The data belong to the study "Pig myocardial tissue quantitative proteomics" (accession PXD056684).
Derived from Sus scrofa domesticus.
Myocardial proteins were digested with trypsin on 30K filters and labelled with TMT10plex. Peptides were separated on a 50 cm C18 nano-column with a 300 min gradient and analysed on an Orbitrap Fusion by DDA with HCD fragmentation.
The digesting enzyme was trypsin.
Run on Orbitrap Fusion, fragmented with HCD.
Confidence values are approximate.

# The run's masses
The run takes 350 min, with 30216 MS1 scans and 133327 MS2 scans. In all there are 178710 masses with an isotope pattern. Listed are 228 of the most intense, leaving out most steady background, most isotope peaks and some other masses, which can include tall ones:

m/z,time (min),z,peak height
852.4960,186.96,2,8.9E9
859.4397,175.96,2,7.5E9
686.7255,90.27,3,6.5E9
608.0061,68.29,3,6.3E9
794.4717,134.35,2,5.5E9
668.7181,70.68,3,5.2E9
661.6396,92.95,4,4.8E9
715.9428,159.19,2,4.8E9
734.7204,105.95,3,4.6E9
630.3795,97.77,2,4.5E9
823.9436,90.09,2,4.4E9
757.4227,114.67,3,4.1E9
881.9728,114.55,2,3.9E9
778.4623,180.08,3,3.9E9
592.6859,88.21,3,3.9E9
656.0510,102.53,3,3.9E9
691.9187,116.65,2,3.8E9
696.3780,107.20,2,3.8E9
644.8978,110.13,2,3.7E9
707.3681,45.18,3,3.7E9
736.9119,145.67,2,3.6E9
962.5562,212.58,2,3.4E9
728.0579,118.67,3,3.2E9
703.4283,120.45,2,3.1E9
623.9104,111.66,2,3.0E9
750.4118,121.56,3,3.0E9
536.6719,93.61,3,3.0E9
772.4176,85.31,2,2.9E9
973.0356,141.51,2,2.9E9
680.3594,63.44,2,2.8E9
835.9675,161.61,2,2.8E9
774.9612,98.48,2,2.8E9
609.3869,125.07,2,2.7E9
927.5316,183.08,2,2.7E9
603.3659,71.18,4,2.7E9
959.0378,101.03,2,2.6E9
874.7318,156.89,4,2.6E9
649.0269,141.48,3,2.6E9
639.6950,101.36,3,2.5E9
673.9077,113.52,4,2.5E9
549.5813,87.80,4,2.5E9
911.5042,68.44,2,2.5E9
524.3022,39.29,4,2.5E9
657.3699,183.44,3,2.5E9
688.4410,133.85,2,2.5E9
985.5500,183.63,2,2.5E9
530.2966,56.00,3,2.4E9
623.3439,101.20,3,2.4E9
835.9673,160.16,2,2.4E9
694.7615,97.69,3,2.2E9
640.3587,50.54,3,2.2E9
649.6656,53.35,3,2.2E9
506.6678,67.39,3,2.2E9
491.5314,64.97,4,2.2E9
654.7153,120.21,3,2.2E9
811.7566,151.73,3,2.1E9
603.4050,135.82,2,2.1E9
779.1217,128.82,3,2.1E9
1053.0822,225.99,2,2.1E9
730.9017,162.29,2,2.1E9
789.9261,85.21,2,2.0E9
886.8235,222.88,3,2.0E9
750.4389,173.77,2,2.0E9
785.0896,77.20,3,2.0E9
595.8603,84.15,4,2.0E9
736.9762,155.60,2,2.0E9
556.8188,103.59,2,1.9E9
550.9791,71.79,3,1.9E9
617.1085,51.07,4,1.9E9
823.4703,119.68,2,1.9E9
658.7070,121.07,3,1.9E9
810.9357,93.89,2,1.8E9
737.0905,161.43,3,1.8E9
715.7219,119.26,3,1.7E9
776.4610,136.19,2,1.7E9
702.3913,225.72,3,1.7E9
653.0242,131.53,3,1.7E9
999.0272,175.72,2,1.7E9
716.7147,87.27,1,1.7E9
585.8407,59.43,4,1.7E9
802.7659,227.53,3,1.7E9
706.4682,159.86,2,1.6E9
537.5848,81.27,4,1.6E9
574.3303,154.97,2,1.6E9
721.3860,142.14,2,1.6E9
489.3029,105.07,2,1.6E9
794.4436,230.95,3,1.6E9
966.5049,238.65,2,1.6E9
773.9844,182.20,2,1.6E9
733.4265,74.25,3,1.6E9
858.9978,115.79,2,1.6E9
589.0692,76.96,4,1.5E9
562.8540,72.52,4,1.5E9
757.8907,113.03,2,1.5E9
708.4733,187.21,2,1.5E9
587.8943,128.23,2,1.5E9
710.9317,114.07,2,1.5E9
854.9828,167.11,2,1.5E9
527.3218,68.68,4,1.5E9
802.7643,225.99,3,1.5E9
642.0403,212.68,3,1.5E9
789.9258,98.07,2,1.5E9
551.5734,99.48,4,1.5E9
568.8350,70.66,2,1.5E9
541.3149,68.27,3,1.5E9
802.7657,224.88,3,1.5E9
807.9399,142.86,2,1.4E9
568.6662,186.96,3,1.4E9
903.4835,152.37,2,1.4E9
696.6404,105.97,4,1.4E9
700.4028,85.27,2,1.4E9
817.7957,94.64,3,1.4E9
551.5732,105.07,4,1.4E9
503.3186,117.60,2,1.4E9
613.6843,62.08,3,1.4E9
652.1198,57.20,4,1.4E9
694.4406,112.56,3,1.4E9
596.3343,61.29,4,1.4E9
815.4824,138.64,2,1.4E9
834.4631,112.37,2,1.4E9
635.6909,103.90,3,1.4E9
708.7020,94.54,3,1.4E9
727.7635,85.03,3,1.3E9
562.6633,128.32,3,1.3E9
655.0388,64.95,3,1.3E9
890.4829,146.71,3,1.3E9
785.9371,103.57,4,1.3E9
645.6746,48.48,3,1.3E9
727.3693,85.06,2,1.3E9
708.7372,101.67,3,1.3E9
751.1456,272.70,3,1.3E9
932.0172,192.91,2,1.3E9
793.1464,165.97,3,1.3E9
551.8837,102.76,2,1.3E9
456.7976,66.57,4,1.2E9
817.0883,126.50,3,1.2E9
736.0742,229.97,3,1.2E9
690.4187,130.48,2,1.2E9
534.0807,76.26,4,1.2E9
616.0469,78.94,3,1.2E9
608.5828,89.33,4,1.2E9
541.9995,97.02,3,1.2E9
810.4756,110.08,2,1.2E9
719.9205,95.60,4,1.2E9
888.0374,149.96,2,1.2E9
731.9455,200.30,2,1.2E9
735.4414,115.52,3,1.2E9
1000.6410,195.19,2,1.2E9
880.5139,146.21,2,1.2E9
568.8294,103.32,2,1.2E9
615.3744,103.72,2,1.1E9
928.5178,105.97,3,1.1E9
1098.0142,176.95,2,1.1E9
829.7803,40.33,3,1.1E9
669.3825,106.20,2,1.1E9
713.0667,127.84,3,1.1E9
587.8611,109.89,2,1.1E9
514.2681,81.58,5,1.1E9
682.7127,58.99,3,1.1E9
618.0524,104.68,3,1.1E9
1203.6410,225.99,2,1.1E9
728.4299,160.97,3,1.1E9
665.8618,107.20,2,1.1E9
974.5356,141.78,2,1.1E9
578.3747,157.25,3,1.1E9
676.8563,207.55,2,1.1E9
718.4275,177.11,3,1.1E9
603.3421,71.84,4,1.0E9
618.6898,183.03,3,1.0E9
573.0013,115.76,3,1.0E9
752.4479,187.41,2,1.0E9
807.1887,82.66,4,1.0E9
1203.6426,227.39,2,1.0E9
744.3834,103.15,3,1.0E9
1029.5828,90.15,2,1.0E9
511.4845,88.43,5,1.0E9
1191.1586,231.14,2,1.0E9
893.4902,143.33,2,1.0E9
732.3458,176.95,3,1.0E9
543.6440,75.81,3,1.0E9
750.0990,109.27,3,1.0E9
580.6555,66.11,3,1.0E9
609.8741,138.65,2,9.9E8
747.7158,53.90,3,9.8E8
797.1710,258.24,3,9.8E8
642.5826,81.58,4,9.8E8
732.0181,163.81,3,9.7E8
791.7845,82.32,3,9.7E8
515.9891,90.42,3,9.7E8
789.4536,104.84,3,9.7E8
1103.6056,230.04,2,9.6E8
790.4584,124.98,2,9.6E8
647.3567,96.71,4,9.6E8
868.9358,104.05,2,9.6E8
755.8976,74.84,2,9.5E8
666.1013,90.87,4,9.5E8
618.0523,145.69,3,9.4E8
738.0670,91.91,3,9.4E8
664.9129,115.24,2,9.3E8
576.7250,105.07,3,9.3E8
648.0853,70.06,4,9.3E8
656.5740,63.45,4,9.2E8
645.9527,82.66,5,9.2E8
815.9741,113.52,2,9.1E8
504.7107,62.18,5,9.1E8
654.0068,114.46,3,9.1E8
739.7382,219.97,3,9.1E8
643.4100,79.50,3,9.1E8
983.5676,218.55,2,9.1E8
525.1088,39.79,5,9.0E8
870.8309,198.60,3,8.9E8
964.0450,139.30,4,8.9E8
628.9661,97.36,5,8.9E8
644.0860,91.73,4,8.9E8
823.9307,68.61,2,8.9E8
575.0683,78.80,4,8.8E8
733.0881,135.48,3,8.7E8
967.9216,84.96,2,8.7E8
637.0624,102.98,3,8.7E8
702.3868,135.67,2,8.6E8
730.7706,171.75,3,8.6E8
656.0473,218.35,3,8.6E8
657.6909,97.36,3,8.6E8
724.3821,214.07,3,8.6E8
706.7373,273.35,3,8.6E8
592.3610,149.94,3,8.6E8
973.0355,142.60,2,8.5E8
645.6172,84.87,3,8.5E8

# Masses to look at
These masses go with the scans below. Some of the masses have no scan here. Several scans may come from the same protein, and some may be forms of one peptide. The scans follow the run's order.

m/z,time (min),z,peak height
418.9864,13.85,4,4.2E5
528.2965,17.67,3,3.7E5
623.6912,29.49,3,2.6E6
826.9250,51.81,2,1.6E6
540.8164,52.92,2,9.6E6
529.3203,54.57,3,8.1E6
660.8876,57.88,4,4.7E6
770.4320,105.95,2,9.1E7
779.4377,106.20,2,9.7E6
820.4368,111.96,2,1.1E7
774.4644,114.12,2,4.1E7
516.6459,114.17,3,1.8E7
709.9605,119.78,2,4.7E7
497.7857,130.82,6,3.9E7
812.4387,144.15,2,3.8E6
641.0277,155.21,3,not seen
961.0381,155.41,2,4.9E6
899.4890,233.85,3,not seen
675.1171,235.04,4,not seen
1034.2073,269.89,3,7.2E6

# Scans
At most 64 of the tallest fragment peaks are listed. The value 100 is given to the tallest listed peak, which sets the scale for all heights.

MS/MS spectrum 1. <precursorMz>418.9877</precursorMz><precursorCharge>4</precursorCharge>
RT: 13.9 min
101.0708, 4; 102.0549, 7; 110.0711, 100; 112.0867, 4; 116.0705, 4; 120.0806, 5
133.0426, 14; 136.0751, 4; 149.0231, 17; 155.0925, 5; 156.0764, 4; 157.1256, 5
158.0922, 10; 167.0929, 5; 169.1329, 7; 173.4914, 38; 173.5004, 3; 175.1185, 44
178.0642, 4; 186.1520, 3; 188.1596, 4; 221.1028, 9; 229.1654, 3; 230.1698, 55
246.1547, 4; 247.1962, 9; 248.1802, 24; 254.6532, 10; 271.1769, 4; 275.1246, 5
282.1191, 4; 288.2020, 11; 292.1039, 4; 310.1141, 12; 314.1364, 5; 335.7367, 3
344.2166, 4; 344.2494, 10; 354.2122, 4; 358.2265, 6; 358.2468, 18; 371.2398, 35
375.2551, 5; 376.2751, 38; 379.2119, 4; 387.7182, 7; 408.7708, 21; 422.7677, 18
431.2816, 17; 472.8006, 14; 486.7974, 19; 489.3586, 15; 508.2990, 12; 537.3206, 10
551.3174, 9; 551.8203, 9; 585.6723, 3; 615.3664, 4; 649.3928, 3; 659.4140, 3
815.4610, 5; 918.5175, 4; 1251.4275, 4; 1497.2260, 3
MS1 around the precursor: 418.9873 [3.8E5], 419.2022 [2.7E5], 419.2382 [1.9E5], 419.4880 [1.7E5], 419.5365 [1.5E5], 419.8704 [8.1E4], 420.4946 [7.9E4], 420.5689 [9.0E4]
Top candidate: (tmt)-QK(tmt)EQEHM(ox)IR (strong)
Fragment assignments:
ion	m/z
imm(H)	110.07
cleaved tag	230.17
y1+	175.12
y3-CH4SO+	371.24
b4++	486.80
b3++	422.77
b2++	358.25
y4-CH4SO+	508.30
y2+	288.20
y1-NH3+	158.09
b5++ isotope	551.82
b5++	551.32
imm(E)	102.05
b1+	358.23
imm(R-NH3)	112.09
y2-NH3+	271.18
internal K(tmt)EQ	615.37
imm(Q)	101.07

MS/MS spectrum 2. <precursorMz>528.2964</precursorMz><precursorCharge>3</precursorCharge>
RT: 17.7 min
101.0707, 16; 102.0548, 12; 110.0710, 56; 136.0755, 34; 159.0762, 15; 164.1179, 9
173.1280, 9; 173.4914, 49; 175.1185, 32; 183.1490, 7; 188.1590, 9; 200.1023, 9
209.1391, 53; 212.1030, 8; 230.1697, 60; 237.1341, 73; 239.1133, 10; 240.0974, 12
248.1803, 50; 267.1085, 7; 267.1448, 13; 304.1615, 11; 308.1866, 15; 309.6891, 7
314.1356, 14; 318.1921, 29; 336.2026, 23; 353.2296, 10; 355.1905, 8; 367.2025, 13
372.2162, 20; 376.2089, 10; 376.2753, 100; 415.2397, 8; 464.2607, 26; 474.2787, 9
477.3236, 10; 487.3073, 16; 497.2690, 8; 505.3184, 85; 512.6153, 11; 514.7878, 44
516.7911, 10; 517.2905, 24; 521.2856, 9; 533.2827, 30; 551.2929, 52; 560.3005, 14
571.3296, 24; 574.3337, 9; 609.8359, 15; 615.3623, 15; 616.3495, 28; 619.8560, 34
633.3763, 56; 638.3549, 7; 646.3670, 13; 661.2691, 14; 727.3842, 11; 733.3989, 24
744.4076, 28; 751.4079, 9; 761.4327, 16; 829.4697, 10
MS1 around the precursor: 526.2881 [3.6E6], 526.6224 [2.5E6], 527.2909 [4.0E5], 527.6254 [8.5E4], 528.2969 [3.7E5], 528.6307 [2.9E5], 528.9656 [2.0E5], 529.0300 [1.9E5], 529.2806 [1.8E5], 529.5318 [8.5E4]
Top candidate: HVVQSISAQQEK(tmt) (very strong)
Fragment assignments:
ion	m/z
y1+	376.28
y2+	505.32
b2+	237.13
cleaved tag	230.17
imm(H)	110.07
y3+	633.38
a2+	209.14
b5+	551.29
b5-H2O+	533.28
b3-H2O+	318.19
y3-NH3+	616.35
y4-NH3+	744.41
b4+	464.26
b7-H2O+	733.40
b3+	336.20
y4-H2O++	372.22
y2-H2O+	487.31
imm(Q)	101.07
y4+	761.43
y3-H2O++	308.19
y3-H2O+	615.36
internal SA	159.08
b5-H2O++	267.14
b6-H2O+	646.37
b7-H2O++	367.20
imm(E)	102.05
b7++	376.21
internal AQ	200.10
b7+	751.41

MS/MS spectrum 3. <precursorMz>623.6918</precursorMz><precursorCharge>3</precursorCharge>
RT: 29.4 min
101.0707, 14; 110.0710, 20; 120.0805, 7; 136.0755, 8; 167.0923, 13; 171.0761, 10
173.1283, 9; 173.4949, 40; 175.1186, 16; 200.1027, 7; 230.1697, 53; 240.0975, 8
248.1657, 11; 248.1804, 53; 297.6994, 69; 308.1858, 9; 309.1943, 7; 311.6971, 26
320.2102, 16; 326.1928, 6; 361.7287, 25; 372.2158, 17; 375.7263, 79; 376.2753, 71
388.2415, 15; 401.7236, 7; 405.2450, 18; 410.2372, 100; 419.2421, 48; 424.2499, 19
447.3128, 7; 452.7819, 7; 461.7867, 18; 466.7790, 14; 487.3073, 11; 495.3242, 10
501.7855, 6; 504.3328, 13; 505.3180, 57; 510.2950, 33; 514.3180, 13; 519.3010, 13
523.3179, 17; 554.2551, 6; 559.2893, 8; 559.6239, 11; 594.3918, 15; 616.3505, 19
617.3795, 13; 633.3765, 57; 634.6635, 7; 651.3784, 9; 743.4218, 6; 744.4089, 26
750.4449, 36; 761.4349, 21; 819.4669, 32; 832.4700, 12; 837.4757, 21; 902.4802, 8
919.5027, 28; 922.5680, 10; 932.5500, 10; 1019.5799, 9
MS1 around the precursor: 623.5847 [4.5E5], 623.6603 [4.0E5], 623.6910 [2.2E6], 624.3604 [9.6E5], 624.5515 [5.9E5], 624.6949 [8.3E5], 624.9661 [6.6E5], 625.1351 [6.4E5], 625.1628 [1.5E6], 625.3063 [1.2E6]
Compared with scan 2, the neutral mass is about 286.19 Da heavier. Shared peaks include that scan's y1+, y2+, y3+ and y4+. Shifted by that mass, divided by the ion's charge: that scan's b2+ to 523.32, b4+ to 750.44, b5+ to 837.48, b7++ to 519.30.
Top candidate: (tmt)-H(cam)VVQSISAQQEK(tmt) (strong)
Fragment assignments:
ion	m/z
b5-H2O++	410.24
b4++	375.73
y1+	376.28
y2+	505.32
y3+	633.38
cleaved tag	230.17
b5++	419.24
b4+	750.44
b7-H2O++	510.30
b5-H2O+	819.47
y6+	919.50
b3++	311.70
y4-NH3+	744.41
y4+	761.43
b5+	837.48
imm(H)	110.07
y3-NH3+	616.35
b1+	424.25
y4-H2O++	372.22
b2+	523.32
a3+	594.39
b6-H2O++	466.78
imm(Q)	101.07
b7++	519.30
y5+	832.47
y2-H2O+	487.31
a2+	495.32
b6-H2O+	932.55
y3-H2O++	308.19
b7-H2O+	1019.58
y6-NH3+	902.48
internal AQ	200.10
y4-H2O+	743.42

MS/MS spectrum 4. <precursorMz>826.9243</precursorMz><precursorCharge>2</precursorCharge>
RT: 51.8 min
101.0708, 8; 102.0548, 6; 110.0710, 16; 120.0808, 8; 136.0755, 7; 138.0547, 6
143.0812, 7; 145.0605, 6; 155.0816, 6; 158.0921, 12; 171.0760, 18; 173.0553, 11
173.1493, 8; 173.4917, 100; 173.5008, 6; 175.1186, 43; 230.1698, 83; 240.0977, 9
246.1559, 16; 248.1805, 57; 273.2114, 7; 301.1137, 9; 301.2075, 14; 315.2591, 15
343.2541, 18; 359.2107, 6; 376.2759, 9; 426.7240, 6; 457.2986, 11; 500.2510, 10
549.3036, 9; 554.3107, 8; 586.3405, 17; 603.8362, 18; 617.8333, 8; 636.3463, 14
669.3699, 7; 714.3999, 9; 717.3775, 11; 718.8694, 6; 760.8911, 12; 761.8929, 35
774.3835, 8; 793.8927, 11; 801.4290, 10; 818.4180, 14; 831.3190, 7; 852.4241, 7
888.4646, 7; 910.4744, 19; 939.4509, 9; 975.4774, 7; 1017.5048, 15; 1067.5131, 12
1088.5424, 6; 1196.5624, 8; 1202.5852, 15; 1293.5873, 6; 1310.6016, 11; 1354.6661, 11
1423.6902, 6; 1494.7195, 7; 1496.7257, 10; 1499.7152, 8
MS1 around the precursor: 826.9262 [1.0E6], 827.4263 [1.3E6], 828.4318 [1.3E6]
Top candidate: (tmt)-LNEQSSEANLYR (very strong)
Fragment assignments:
ion	m/z
cleaved tag	230.17
y1+	175.12
b1+	343.25
b3+	586.34
a1+	315.26
b7+	1017.50
b9+	1202.59
p-NH3++	818.42
y5+	636.35
y9+	1067.51
y1-NH3+	158.09
y11+	1310.60
b2+	457.30
b5+	801.43
b4+	714.40
y8+	939.45
y10+	1196.56
imm(Q)	101.07
imm(Y)	136.08
b6+	888.46
y7+	852.42
imm(E)	102.05
b8+	1088.54

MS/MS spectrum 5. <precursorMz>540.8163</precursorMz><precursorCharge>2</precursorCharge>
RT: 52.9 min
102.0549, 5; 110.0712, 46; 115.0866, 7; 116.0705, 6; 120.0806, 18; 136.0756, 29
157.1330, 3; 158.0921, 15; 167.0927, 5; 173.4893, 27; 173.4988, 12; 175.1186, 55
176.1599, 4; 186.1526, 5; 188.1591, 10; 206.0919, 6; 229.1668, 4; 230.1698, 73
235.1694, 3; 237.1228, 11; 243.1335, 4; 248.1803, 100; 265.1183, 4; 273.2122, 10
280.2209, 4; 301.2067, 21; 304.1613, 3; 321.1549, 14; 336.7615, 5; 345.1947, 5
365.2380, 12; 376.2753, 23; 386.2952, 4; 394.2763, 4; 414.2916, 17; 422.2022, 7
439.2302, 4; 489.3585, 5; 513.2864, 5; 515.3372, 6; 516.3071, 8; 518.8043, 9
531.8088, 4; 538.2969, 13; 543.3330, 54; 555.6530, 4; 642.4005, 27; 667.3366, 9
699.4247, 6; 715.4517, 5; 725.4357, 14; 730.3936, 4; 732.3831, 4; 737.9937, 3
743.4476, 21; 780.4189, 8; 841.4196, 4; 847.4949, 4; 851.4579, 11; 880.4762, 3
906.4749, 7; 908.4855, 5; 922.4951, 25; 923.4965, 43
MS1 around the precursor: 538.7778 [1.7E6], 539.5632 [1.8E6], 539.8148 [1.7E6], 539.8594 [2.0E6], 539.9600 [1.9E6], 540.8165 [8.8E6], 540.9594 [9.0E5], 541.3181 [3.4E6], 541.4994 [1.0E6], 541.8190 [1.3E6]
Top candidate: (tmt)-ALEVTYR (very strong)
Fragment assignments:
ion	m/z
cleaved tag	230.17
y1+	175.12
b3+	543.33
imm(Y)	136.08
b4+	642.40
b1+	301.21
b5+	743.45
b2+	414.29
y1-NH3+	158.09
y2-NH3+	321.15
b5-H2O+	725.44
y4+	538.30
a1+	273.21
y5+	667.34
y6+	780.42
y3-NH3+	422.20
a3+	515.34
a5+	715.45
imm(E)	102.05
p-H2O++	531.81
y3+	439.23
a2+	386.30

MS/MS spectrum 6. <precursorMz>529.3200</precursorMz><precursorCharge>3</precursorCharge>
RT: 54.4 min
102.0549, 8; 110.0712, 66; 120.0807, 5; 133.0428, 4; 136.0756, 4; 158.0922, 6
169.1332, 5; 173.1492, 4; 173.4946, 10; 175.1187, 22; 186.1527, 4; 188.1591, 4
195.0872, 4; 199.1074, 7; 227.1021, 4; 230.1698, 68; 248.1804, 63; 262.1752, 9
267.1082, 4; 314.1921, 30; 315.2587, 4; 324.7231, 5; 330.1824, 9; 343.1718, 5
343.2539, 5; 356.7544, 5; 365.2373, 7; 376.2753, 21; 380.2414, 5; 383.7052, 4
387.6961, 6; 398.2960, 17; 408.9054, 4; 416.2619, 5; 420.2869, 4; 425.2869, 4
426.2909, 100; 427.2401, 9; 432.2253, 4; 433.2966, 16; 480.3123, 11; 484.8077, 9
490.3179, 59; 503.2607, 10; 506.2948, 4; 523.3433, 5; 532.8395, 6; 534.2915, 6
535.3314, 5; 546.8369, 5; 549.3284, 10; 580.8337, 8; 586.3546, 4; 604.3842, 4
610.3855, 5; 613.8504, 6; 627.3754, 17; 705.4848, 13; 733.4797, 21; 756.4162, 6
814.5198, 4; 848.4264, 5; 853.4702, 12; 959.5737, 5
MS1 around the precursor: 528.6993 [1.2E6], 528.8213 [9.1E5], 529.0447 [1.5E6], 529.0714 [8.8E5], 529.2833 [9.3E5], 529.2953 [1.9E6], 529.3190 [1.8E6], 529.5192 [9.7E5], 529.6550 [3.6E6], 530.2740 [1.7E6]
Top candidate: (tmt)-PVPPLPEHGGK(tmt) (very strong)
Fragment assignments:
ion	m/z
b2+	426.29
cleaved tag	230.17
imm(H)	110.07
y3+	490.32
y4++	314.19
y1+	376.28
b5+	733.48
y4+	627.38
a2+	398.30
y2+	433.30
a5+	705.48
y6+	853.47
y6++	427.24
y9++	580.83
imm(E)	102.05
internal PE-CO	199.11
internal PPLPE	534.29
y5+	756.42
b7+	959.57
b3+	523.34
internal HG	195.09
internal EH	267.11
internal PE	227.10

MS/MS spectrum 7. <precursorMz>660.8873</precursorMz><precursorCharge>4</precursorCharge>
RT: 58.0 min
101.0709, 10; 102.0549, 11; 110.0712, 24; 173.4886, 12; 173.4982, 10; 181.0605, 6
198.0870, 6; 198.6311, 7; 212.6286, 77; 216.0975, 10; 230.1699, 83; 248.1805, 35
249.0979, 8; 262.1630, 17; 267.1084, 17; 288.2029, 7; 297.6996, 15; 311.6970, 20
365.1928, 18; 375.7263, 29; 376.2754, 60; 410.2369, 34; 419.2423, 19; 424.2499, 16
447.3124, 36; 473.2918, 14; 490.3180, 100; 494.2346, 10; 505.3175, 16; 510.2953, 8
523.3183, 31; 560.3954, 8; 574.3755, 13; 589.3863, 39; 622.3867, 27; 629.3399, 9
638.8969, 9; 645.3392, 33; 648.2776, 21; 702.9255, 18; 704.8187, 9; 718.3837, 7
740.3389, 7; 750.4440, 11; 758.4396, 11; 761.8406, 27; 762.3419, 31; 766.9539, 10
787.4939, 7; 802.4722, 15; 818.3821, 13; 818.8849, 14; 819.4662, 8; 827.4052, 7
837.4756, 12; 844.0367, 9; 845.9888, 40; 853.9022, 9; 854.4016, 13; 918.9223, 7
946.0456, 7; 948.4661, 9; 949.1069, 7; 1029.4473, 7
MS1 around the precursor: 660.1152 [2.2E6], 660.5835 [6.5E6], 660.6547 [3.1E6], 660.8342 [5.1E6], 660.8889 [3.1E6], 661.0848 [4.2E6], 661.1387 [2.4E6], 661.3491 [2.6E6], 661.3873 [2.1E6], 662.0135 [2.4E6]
Against scan 3, this peptide measures about 771.47 Da heavier. Recurring here: scan 3's b1+, b2+, b3++, b4+, b4++, b5+, b5++ and y1+.
Top candidate: (tmt)-H(cam)VVQSISAQQEK(tmt)ETIAK(tmt) (strong)
Fragment assignments:
ion	m/z
cleaved tag	230.17
b1++	212.63
y1+	376.28
y11++	845.99
y2+	447.31
b5-H2O++	410.24
b2+	523.32
b4++	375.73
b3+	622.39
imm(H)	110.07
b3++	311.70
b5++	419.24
y8++	702.93
b2++	262.16
b1+	424.25
y10++	802.47
y6++	574.38
b5+	837.48
b4+	750.44
imm(E)	102.05
y9-NH3++	758.44
imm(Q)	101.07
y9++	766.95
internal QS	216.10
y7++	638.90
b5-H2O+	819.47
b7-H2O++	510.30
y3+	560.40
y13++	946.05
internal QS-H2O	198.09

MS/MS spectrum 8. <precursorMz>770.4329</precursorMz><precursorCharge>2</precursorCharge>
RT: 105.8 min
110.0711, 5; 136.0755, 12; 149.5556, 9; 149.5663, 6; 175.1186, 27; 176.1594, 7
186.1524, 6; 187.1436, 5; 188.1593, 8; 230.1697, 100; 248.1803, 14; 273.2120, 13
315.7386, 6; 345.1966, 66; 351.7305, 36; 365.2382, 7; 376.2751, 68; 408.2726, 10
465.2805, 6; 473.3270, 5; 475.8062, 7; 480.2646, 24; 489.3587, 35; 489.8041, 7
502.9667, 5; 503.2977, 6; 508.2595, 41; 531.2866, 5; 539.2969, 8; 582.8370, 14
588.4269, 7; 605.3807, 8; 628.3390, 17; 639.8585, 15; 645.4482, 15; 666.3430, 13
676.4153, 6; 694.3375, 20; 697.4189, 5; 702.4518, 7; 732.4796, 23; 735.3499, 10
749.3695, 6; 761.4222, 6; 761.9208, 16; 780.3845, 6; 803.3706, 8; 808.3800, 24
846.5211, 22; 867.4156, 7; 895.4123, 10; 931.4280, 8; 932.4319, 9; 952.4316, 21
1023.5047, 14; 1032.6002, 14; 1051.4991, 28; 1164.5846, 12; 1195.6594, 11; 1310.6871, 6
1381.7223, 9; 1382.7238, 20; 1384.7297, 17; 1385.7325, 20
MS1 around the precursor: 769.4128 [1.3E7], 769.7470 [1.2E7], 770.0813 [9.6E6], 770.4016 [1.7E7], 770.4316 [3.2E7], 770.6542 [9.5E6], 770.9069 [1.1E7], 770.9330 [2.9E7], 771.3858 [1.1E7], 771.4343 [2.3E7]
Top candidate: (tmt)-DYWNSGVIK(tmt) (very strong)
Fragment assignments:
ion	m/z
cleaved tag	230.17
y1+	376.28
b1+	345.20
b2+	508.26
y2+	489.36
b7+	1051.50
b4+	808.38
a2+	480.26
y5+	732.48
y6+	846.52
b6+	952.43
b3+	694.34
p-NH3++	761.92
y4+	645.45
a7+	1023.50
y7+	1032.60
a3+	666.34
imm(Y)	136.08
b8+	1164.58
y8+	1195.66
b5+	895.41
y3+	588.43
a5+	867.42
a4+	780.38
p-H2O++	761.42

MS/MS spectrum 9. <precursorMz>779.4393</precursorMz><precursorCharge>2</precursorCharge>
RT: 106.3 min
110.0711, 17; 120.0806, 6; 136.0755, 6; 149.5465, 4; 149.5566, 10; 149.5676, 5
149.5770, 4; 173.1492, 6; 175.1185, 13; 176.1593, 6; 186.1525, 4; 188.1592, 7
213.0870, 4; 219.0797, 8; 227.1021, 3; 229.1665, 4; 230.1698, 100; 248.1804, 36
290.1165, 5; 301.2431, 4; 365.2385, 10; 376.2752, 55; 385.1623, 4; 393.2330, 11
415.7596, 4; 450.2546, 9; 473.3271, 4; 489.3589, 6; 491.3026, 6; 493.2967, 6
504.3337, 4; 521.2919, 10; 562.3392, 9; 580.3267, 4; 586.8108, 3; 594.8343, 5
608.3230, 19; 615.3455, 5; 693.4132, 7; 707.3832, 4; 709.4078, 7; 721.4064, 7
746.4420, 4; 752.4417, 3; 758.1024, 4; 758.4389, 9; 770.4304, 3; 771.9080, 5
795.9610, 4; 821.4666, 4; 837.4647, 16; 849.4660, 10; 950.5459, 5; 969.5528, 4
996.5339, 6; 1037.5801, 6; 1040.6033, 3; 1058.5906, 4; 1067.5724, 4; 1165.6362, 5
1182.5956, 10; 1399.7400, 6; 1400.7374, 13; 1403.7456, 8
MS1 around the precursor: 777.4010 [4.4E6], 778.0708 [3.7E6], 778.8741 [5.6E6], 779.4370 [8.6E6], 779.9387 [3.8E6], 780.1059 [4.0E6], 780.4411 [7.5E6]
Top candidate: (tmt)-YGASIGAFADK(tmt) (very strong)
Fragment assignments:
ion	m/z
cleaved tag	230.17
y1+	376.28
b4+	608.32
y6+	837.46
b1+	393.23
a1+	365.24
b3+	521.29
b7+	849.47
b10+	1182.60
b2+	450.25
y3+	562.34
b5+	721.41
y4+	709.41
a5+	693.41
y8+	1037.58
y2+	491.30
a3+	493.30
imm(Y)	136.08
b8+	996.53
imm(F)	120.08
y10+	1165.64
y7+	950.55
b9+	1067.57
a7+	821.47
a4+	580.33
p-H2O++	770.43

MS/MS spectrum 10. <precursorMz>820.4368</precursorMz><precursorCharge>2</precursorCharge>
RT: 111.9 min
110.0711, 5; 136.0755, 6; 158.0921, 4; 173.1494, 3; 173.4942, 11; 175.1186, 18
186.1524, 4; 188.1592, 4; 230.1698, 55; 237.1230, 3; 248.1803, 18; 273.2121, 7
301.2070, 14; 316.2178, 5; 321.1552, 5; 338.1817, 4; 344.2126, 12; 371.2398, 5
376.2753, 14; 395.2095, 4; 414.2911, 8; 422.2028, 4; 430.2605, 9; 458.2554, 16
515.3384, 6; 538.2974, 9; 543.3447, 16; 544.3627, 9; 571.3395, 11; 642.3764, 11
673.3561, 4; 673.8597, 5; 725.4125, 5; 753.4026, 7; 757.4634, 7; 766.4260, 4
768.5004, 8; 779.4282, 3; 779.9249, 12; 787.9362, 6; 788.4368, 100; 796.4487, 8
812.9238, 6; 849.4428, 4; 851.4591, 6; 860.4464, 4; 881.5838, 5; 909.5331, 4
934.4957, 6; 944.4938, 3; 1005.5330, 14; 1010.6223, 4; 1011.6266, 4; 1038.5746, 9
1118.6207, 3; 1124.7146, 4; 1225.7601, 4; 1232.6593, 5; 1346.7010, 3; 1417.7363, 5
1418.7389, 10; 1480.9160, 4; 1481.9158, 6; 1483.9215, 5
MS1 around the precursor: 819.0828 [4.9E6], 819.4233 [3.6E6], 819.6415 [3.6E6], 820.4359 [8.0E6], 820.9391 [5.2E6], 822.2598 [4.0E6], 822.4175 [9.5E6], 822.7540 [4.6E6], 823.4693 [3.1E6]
Against scan 5, this peptide measures about 559.24 Da heavier. The peaks in common include scan 5's y1+ and y4+. Shifted by that mass: that scan's b1+ to 860.45 (b6+ here).
Top candidate: (tmt)-NNIAM(ox)ALEVTYR (very strong)
Fragment assignments:
ion	m/z
p-CH4SO++	788.44
cleaved tag	230.17
y1+	175.12
b2+	458.26
a3+	543.34
y9-CH4SO+	1005.53
b1+	344.21
b3+	571.34
b4+	642.38
b8-CH4SO+	1038.57
y4+	538.30
a2+	430.26
b6-CH4SO+	796.45
y8-CH4SO+	934.50
y7+	851.46
imm(Y)	136.08
y2-NH3+	321.16
a1+	316.22
y11-CH4SO+	1232.66
b5-CH4SO+	725.41
y1-NH3+	158.09
y3-NH3+	422.20
y2+	338.18
b7-CH4SO+	909.53
b6+	860.45
y10-CH4SO+	1118.62

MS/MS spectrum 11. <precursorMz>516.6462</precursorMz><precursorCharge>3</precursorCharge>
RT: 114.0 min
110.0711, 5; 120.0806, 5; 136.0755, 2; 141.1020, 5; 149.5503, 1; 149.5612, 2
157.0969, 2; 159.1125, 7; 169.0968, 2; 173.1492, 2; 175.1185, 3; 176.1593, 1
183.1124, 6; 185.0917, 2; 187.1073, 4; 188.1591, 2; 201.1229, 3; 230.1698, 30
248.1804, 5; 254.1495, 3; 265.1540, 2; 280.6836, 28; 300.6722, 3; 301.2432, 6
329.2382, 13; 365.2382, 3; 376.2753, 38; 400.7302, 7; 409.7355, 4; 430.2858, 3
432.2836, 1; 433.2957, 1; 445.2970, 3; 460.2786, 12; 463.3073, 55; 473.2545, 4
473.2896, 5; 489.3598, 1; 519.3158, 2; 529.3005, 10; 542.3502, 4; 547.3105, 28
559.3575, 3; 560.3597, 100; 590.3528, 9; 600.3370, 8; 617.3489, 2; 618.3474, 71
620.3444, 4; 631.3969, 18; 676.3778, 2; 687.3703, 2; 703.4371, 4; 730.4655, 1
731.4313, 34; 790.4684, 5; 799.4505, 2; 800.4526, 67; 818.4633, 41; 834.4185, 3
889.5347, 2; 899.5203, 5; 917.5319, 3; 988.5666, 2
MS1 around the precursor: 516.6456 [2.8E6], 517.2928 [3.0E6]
Top candidate: (tmt)-VMSALSVAPSK(tmt) (very strong)
Fragment assignments:
ion	m/z
y3+	560.36
b4+	618.35
b6-H2O+	800.45
y2+	463.31
b6+	818.46
y1+	376.28
b5+	731.43
cleaved tag	230.17
b3+	547.31
y3++	280.68
y4+	631.40
b1+	329.24
b2+	460.28
b3-H2O+	529.30
a4+	590.35
b4-H2O+	600.34
internal SV-CO	159.11
internal LS-H2O	183.11
a1+	301.24
a6+	790.47
b7-H2O+	899.52
internal AP-CO	141.10
a5+	703.44
internal SV	187.11
y3-H2O+	542.35
y2-H2O+	445.30
internal LS	201.12
b7+	917.53
internal PS-CO	157.10
a3+	519.32
b8+	988.57
internal PS	185.09
a7+	889.53
internal AP	169.10
a2+	432.28
y5+	730.47

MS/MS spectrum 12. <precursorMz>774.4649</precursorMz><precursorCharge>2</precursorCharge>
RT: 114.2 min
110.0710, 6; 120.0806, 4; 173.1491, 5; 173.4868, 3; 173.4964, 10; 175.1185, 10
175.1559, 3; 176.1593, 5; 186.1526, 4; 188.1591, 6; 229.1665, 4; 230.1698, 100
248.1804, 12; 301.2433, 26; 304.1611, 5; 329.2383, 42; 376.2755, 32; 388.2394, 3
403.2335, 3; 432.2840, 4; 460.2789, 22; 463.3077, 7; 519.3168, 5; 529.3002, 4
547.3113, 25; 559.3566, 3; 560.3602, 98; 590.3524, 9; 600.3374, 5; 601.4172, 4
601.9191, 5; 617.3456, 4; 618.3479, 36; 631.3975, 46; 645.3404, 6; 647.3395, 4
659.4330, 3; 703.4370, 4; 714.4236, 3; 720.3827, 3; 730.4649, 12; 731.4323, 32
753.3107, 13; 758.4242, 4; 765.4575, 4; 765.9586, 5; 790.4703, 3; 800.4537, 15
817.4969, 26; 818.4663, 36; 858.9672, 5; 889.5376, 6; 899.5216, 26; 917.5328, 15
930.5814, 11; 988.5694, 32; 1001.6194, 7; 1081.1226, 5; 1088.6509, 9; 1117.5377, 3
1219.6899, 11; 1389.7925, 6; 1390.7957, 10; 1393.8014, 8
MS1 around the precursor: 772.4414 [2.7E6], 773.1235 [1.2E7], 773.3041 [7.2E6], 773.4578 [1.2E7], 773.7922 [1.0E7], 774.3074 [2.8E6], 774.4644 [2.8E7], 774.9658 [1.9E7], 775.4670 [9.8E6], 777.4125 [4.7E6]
The same neutral mass as scan 11, in a different charge state and at about the same time. The peaks in common include that scan's b6+, b7+, b8+, y1+, y2+, y3+, y4+ and y5+.
Top candidate: (tmt)-VMSALSVAPSK(tmt) (very strong)
Fragment assignments:
ion	m/z
cleaved tag	230.17
y3+	560.36
y4+	631.40
b1+	329.24
b4+	618.35
b6+	818.47
b5+	731.43
b8+	988.57
y1+	376.28
a1+	301.24
b7-H2O+	899.52
y6+	817.50
b3+	547.31
b2+	460.28
b7+	917.53
b6-H2O+	800.45
y5+	730.46
y7+	930.58
y10+	1219.69
y9+	1088.65
a4+	590.35
y2+	463.31
y8+	1001.62
a7+	889.54
b4-H2O+	600.34
p-NH3++	765.96
a3+	519.32
a5+	703.44
p-H2O++	765.46
a2+	432.28
b3-H2O+	529.30
a6+	790.47

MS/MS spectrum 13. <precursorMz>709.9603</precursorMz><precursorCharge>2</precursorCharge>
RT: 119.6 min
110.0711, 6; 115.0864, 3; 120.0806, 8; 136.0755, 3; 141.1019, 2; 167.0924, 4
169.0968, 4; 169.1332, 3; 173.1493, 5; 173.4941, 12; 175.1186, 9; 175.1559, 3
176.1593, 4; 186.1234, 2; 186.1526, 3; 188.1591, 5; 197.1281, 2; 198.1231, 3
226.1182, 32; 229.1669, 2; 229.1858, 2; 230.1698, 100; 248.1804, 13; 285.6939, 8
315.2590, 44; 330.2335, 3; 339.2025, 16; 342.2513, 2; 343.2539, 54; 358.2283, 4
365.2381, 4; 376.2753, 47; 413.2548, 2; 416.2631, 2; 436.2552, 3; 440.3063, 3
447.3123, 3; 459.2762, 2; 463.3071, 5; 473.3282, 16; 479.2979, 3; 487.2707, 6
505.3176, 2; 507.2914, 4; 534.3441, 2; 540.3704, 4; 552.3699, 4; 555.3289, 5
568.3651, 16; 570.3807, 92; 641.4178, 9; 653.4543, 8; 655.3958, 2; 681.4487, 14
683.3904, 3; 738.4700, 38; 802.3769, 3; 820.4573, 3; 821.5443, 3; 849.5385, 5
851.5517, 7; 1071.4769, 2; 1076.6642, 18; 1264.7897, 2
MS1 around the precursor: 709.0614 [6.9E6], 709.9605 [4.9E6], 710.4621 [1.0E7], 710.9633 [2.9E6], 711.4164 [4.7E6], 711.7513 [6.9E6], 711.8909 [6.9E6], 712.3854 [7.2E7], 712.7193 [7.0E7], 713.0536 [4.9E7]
Top candidate: (tmt)-IPQLPAPPK(tmt) (very strong)
Fragment assignments:
ion	m/z
cleaved tag	230.17
y3+	570.38
b1+	343.25
y1+	376.28
a1+	315.26
y5+	738.47
internal PQ	226.12
y8+	1076.66
b3+	568.37
internal PQL	339.20
y2+	473.33
b4+	681.45
y4+	641.42
a4+	653.45
y6+	851.55
b6+	849.54
a3+	540.37
internal PQLPA	507.29
internal PA	169.10
y3-H2O+	552.37
internal PQLP	436.26
internal PQ-CO	198.12
a6+	821.54
b2+	440.31
internal PA-CO	141.10

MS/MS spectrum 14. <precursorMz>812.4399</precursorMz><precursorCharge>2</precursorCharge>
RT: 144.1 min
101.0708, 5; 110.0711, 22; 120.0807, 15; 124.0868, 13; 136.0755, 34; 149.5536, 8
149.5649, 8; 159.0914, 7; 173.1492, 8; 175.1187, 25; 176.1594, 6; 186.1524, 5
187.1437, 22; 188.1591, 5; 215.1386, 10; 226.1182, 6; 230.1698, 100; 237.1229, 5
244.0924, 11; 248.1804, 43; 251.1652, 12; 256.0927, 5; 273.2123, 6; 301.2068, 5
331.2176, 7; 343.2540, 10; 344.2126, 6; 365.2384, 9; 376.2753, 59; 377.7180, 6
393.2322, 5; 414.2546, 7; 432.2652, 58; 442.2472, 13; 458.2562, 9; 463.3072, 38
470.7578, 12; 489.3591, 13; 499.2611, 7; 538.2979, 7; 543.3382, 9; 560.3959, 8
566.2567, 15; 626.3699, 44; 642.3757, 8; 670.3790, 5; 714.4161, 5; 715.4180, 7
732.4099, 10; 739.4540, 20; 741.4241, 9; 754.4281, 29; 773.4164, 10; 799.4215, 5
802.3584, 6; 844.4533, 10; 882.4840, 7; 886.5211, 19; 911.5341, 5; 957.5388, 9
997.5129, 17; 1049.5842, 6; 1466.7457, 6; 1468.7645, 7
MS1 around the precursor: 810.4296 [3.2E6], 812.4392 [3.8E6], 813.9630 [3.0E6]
Against scan 10, this peptide measures about 15.99 Da lighter. The peaks in common include that scan's b1+, b2+, b4+, y1+ and y4+. Shifted by that mass: scan 10's b6+ to 844.45.
Top candidate: (tmt)-NNIAMALEVTYR (strong)
Fragment assignments:
ion	m/z
cleaved tag	230.17
imm(Y)	136.08
y1+	175.12
b6+	844.45
b5+	773.42
b2+	458.26
b7+	957.54
b4+	642.38
y4+	538.30
b1+	344.21

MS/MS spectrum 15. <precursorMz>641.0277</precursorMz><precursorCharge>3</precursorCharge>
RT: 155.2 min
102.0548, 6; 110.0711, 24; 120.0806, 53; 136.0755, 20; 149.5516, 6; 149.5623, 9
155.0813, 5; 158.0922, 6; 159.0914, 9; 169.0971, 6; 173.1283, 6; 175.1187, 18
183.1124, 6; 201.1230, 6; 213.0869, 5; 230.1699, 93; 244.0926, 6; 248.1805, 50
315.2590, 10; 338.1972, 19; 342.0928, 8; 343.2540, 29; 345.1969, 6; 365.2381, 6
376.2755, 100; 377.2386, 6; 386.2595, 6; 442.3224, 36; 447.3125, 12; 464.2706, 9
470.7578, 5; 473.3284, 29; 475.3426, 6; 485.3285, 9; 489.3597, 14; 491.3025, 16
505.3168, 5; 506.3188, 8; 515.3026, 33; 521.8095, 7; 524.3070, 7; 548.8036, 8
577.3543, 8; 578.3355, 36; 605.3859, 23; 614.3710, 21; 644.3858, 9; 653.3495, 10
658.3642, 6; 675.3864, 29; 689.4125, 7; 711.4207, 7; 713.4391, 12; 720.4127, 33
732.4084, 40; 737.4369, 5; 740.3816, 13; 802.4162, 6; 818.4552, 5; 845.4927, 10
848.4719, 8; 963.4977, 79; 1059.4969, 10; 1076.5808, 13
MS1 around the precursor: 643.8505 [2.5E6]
Top candidate: (tmt)-LVYDQDLLGPSDK(tmt) (very strong)
Fragment assignments:
ion	m/z
y1+	376.28
cleaved tag	230.17
b6+	963.50
y5+	732.41
y3+	578.34
b2+	442.32
b4+	720.41
b1+	343.25
y4+	675.39
b3+	605.39
imm(Y)	136.08
y4++	338.20
y2+	491.30
y11++	740.38
b7+	1076.58
y6+	845.49
a1+	315.26
b5+	848.47
y4-NH3+	658.36
internal DQ	244.09
internal GP	155.08

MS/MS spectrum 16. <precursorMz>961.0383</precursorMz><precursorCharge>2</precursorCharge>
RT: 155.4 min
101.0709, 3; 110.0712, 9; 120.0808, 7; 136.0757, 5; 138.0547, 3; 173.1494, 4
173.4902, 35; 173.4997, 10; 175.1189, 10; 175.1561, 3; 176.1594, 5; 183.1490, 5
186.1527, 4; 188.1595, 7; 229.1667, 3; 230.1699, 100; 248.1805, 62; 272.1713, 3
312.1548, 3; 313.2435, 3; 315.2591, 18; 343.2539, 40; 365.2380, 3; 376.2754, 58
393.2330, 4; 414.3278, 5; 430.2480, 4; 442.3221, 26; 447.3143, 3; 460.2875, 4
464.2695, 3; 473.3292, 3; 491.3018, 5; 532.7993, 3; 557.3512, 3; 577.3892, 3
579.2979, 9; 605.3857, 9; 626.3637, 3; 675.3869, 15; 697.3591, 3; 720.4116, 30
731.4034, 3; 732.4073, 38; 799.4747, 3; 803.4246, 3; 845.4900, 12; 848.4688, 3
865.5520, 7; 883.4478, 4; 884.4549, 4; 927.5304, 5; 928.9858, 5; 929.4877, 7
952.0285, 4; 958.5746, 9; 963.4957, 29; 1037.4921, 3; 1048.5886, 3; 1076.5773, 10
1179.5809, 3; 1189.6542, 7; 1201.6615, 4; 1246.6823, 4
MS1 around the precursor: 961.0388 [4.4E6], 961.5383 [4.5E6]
Same neutral mass as scan 15, at another charge and at about the same time. Shared peaks include that scan's b5+, b6+, b7+, y1+, y2+, y4+, y5+ and y6+.
Top candidate: (tmt)-LVYDQDLLGPSDK(tmt) (very strong)
Fragment assignments:
ion	m/z
cleaved tag	230.17
y1+	376.28
b1+	343.25
y5+	732.41
b4+	720.41
b6+	963.50
b2+	442.32
a1+	315.26
y4+	675.39
y6+	845.49
b7+	1076.58
y7+	958.57
b3+	605.39
b8+	1189.65
a2+	414.33
y2+	491.30
imm(Y)	136.08
y9+	1201.66
p-H2O++	952.03
b9+	1246.68
a3+	577.39
imm(Q)	101.07
b5+	848.47
a7+	1048.59

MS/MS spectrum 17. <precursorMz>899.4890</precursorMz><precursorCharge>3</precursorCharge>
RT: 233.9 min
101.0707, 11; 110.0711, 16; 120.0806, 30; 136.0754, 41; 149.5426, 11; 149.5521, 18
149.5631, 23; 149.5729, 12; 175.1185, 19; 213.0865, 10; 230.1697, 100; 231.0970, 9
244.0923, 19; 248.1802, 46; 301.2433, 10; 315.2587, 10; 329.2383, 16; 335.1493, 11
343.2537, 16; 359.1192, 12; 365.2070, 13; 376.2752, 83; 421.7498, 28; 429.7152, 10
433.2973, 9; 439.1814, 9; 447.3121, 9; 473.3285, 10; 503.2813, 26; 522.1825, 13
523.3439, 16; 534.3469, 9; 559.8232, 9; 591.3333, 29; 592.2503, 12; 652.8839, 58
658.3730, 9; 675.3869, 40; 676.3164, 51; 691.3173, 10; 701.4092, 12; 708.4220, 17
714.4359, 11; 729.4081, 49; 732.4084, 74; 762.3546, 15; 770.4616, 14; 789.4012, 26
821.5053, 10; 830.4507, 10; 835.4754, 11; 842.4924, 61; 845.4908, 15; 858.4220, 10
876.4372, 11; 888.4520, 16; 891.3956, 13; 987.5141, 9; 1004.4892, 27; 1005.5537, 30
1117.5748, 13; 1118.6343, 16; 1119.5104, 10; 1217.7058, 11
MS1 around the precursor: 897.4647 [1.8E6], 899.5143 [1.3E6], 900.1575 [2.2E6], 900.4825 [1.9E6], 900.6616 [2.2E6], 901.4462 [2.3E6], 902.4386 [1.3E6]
Compared with scan 16, the neutral mass is about 775.38 Da heavier. Shared peaks include that scan's y1+, y4+, y5+ and y6+. Moved by the same mass: that scan's b1+ to 1118.63 (b10+ here), b2+ to 1217.71 (b11+ here).
Top candidate: (tmt)-GSVAGGAIYLVYDQDLLGPSDK(tmt) (strong)
Fragment assignments:
ion	m/z
cleaved tag	230.17
y1+	376.28
y5+	732.41
b8+	842.49
b7+	729.41
imm(Y)	136.08
y4+	675.39
b9+	1005.55
b10+	1118.63
y6+	845.49
internal YDQD	522.18
internal DQD	359.12
a7+	701.41
b11+	1217.71
imm(Q)	101.07
b6+	658.37

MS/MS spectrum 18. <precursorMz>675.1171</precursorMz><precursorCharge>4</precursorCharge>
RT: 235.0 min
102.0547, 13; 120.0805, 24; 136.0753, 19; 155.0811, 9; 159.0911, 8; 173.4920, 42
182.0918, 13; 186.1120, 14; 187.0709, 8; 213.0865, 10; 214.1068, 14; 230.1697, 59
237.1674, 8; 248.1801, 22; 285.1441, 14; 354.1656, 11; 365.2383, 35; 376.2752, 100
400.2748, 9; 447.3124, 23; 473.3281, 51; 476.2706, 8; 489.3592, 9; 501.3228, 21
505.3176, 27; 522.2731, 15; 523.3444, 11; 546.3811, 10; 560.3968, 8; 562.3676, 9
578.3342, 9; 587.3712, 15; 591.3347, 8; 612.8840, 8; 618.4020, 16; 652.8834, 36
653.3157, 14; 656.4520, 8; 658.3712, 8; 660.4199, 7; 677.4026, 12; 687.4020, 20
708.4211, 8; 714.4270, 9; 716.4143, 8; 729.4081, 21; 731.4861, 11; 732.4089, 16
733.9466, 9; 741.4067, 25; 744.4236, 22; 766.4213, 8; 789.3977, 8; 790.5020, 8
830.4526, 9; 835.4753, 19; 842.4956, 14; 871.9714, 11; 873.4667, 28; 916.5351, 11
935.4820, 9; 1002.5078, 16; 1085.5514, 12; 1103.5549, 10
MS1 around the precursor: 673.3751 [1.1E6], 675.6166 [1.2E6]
Top candidate: (tmt)-GSVAGGAIYLVYDQDLLGPSDK(tmt) at M+1 (moderate); else (tmt)-GSVAGGAIYLVYDQ(deam)DLLGPSDK(tmt) (very weak)
Fragment assignments, taking the likeliest candidate:
ion	m/z
y1+	376.28
cleaved tag	230.17
b7+	729.41
imm(Y)	136.08
y5+	732.41
b8+	842.50
y3+	578.33
b6+	658.37

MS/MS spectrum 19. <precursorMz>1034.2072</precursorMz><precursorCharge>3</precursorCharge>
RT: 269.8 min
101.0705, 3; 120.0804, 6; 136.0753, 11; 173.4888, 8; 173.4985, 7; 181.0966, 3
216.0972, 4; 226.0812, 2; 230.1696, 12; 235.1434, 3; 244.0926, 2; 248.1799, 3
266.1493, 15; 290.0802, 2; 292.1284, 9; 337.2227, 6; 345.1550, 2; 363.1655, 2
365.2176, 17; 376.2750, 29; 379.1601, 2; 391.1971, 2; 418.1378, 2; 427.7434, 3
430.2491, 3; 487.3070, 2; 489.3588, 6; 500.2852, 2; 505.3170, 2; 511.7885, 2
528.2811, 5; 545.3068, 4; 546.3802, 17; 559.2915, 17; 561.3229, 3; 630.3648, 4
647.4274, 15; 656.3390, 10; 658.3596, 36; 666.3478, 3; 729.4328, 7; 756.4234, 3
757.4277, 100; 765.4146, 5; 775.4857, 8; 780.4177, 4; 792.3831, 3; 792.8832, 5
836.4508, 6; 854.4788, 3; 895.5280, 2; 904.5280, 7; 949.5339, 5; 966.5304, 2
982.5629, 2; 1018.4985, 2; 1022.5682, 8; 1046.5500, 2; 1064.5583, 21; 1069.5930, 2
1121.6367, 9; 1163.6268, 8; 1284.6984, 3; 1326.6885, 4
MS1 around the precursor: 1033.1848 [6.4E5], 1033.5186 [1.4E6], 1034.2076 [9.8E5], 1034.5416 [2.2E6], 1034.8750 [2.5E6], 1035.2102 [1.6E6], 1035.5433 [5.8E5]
Top candidate: (tmt)-AEEVVPPAVYQFSQYVC(cam)EQTGLK(tmt) (very strong)
Fragment assignments:
ion	m/z
b5+	757.43
b4+	658.36
y1+	376.28
y7+	1064.56
b3+	559.29
y3+	546.38
internal VPPA	365.22
internal PPA	266.15
y4+	647.43
cleaved tag	230.17
imm(Y)	136.08
internal PPAVYQ	656.34
b9+	1121.64
internal YQ	292.13
b8+	1022.57
y8+	1163.63
y5+	775.49
a5+	729.43
y6+	904.53
y2+	489.36
imm(F)	120.08
internal PPAVY	528.28
y9+	1326.69
a4+	630.36
internal SQ	216.10
b2+	430.25
b10+	1284.70
b6+	854.48
imm(Q)	101.07
internal SQY	379.16
internal C(cam)E	290.08
internal QFS	363.17
internal QFS-H2O	345.16
internal VYQ	391.20
internal C(cam)EQ	418.14
y7-H2O+	1046.55

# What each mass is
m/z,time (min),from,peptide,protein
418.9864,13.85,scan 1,(tmt)-QK(tmt)EQEHM(ox)IR,ATP synthase subunit b (A0A4X1TA12)
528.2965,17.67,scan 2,HVVQSISAQQEK(tmt),ATP synthase subunit b (A0A4X1TA12)
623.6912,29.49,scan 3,(tmt)-H(cam)VVQSISAQQEK(tmt),ATP synthase subunit b (A0A4X1TA12)
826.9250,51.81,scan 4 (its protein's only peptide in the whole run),(tmt)-LNEQSSEANLYR,NPG2 (or a close relative) (rests on one peptide)
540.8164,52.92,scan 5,(tmt)-ALEVTYR,ATP synthase subunit b (A0A4X1TA12)
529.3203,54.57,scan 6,(tmt)-PVPPLPEHGGK(tmt),ATP synthase subunit b (A0A4X1TA12)
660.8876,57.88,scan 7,(tmt)-H(cam)VVQSISAQQEK(tmt)ETIAK(tmt),ATP synthase subunit b (A0A4X1TA12)
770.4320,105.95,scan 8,(tmt)-DYWNSGVIK(tmt),MICOS complex subunit MIC13 (A0A8D1J476)
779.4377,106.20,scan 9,(tmt)-YGASIGAFADK(tmt),ATP synthase subunit b (A0A4X1TA12)
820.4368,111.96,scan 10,(tmt)-NNIAM(ox)ALEVTYR,ATP synthase subunit b (A0A4X1TA12)
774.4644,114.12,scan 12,(tmt)-VMSALSVAPSK(tmt),MICOS complex subunit MIC13 (A0A8D1J476)
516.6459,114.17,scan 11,(tmt)-VMSALSVAPSK(tmt),MICOS complex subunit MIC13 (A0A8D1J476)
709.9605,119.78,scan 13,(tmt)-IPQLPAPPK(tmt),MICOS complex subunit MIC13 (A0A8D1J476)
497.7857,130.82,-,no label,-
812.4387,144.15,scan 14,(tmt)-NNIAMALEVTYR,ATP synthase subunit b (A0A4X1TA12)
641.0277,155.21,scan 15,(tmt)-LVYDQDLLGPSDK(tmt),MICOS complex subunit MIC13 (A0A8D1J476)
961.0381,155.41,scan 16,(tmt)-LVYDQDLLGPSDK(tmt),MICOS complex subunit MIC13 (A0A8D1J476)
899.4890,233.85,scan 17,(tmt)-GSVAGGAIYLVYDQDLLGPSDK(tmt),MICOS complex subunit MIC13 (A0A8D1J476)
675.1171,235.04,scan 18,(tmt)-GSVAGGAIYLVYDQDLLGPSDK(tmt) at M+1 (uncertain),"MICOS complex subunit MIC13 (A0A8D1J476), if the peptide is right"
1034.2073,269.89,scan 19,(tmt)-AEEVVPPAVYQFSQYVC(cam)EQTGLK(tmt),MICOS complex subunit MIC13 (A0A8D1J476)

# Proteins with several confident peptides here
- Scans 1, 2, 3, 5, 6, 7, 9, 10 and 14: 7 peptides of ATP synthase subunit b (A0A4X1TA12). These scans cover residues 81-91, 154-164, 210-221, 247-255 and 260-276 of its 294 residues.
- Scans 8, 11, 12, 13, 15, 16, 17 and 19: 6 peptides of MICOS complex subunit MIC13 (A0A8D1J476). These scans cover residues 15-36, 44-75 and 82-101 of its 118 residues. Scan 18 may belong here too.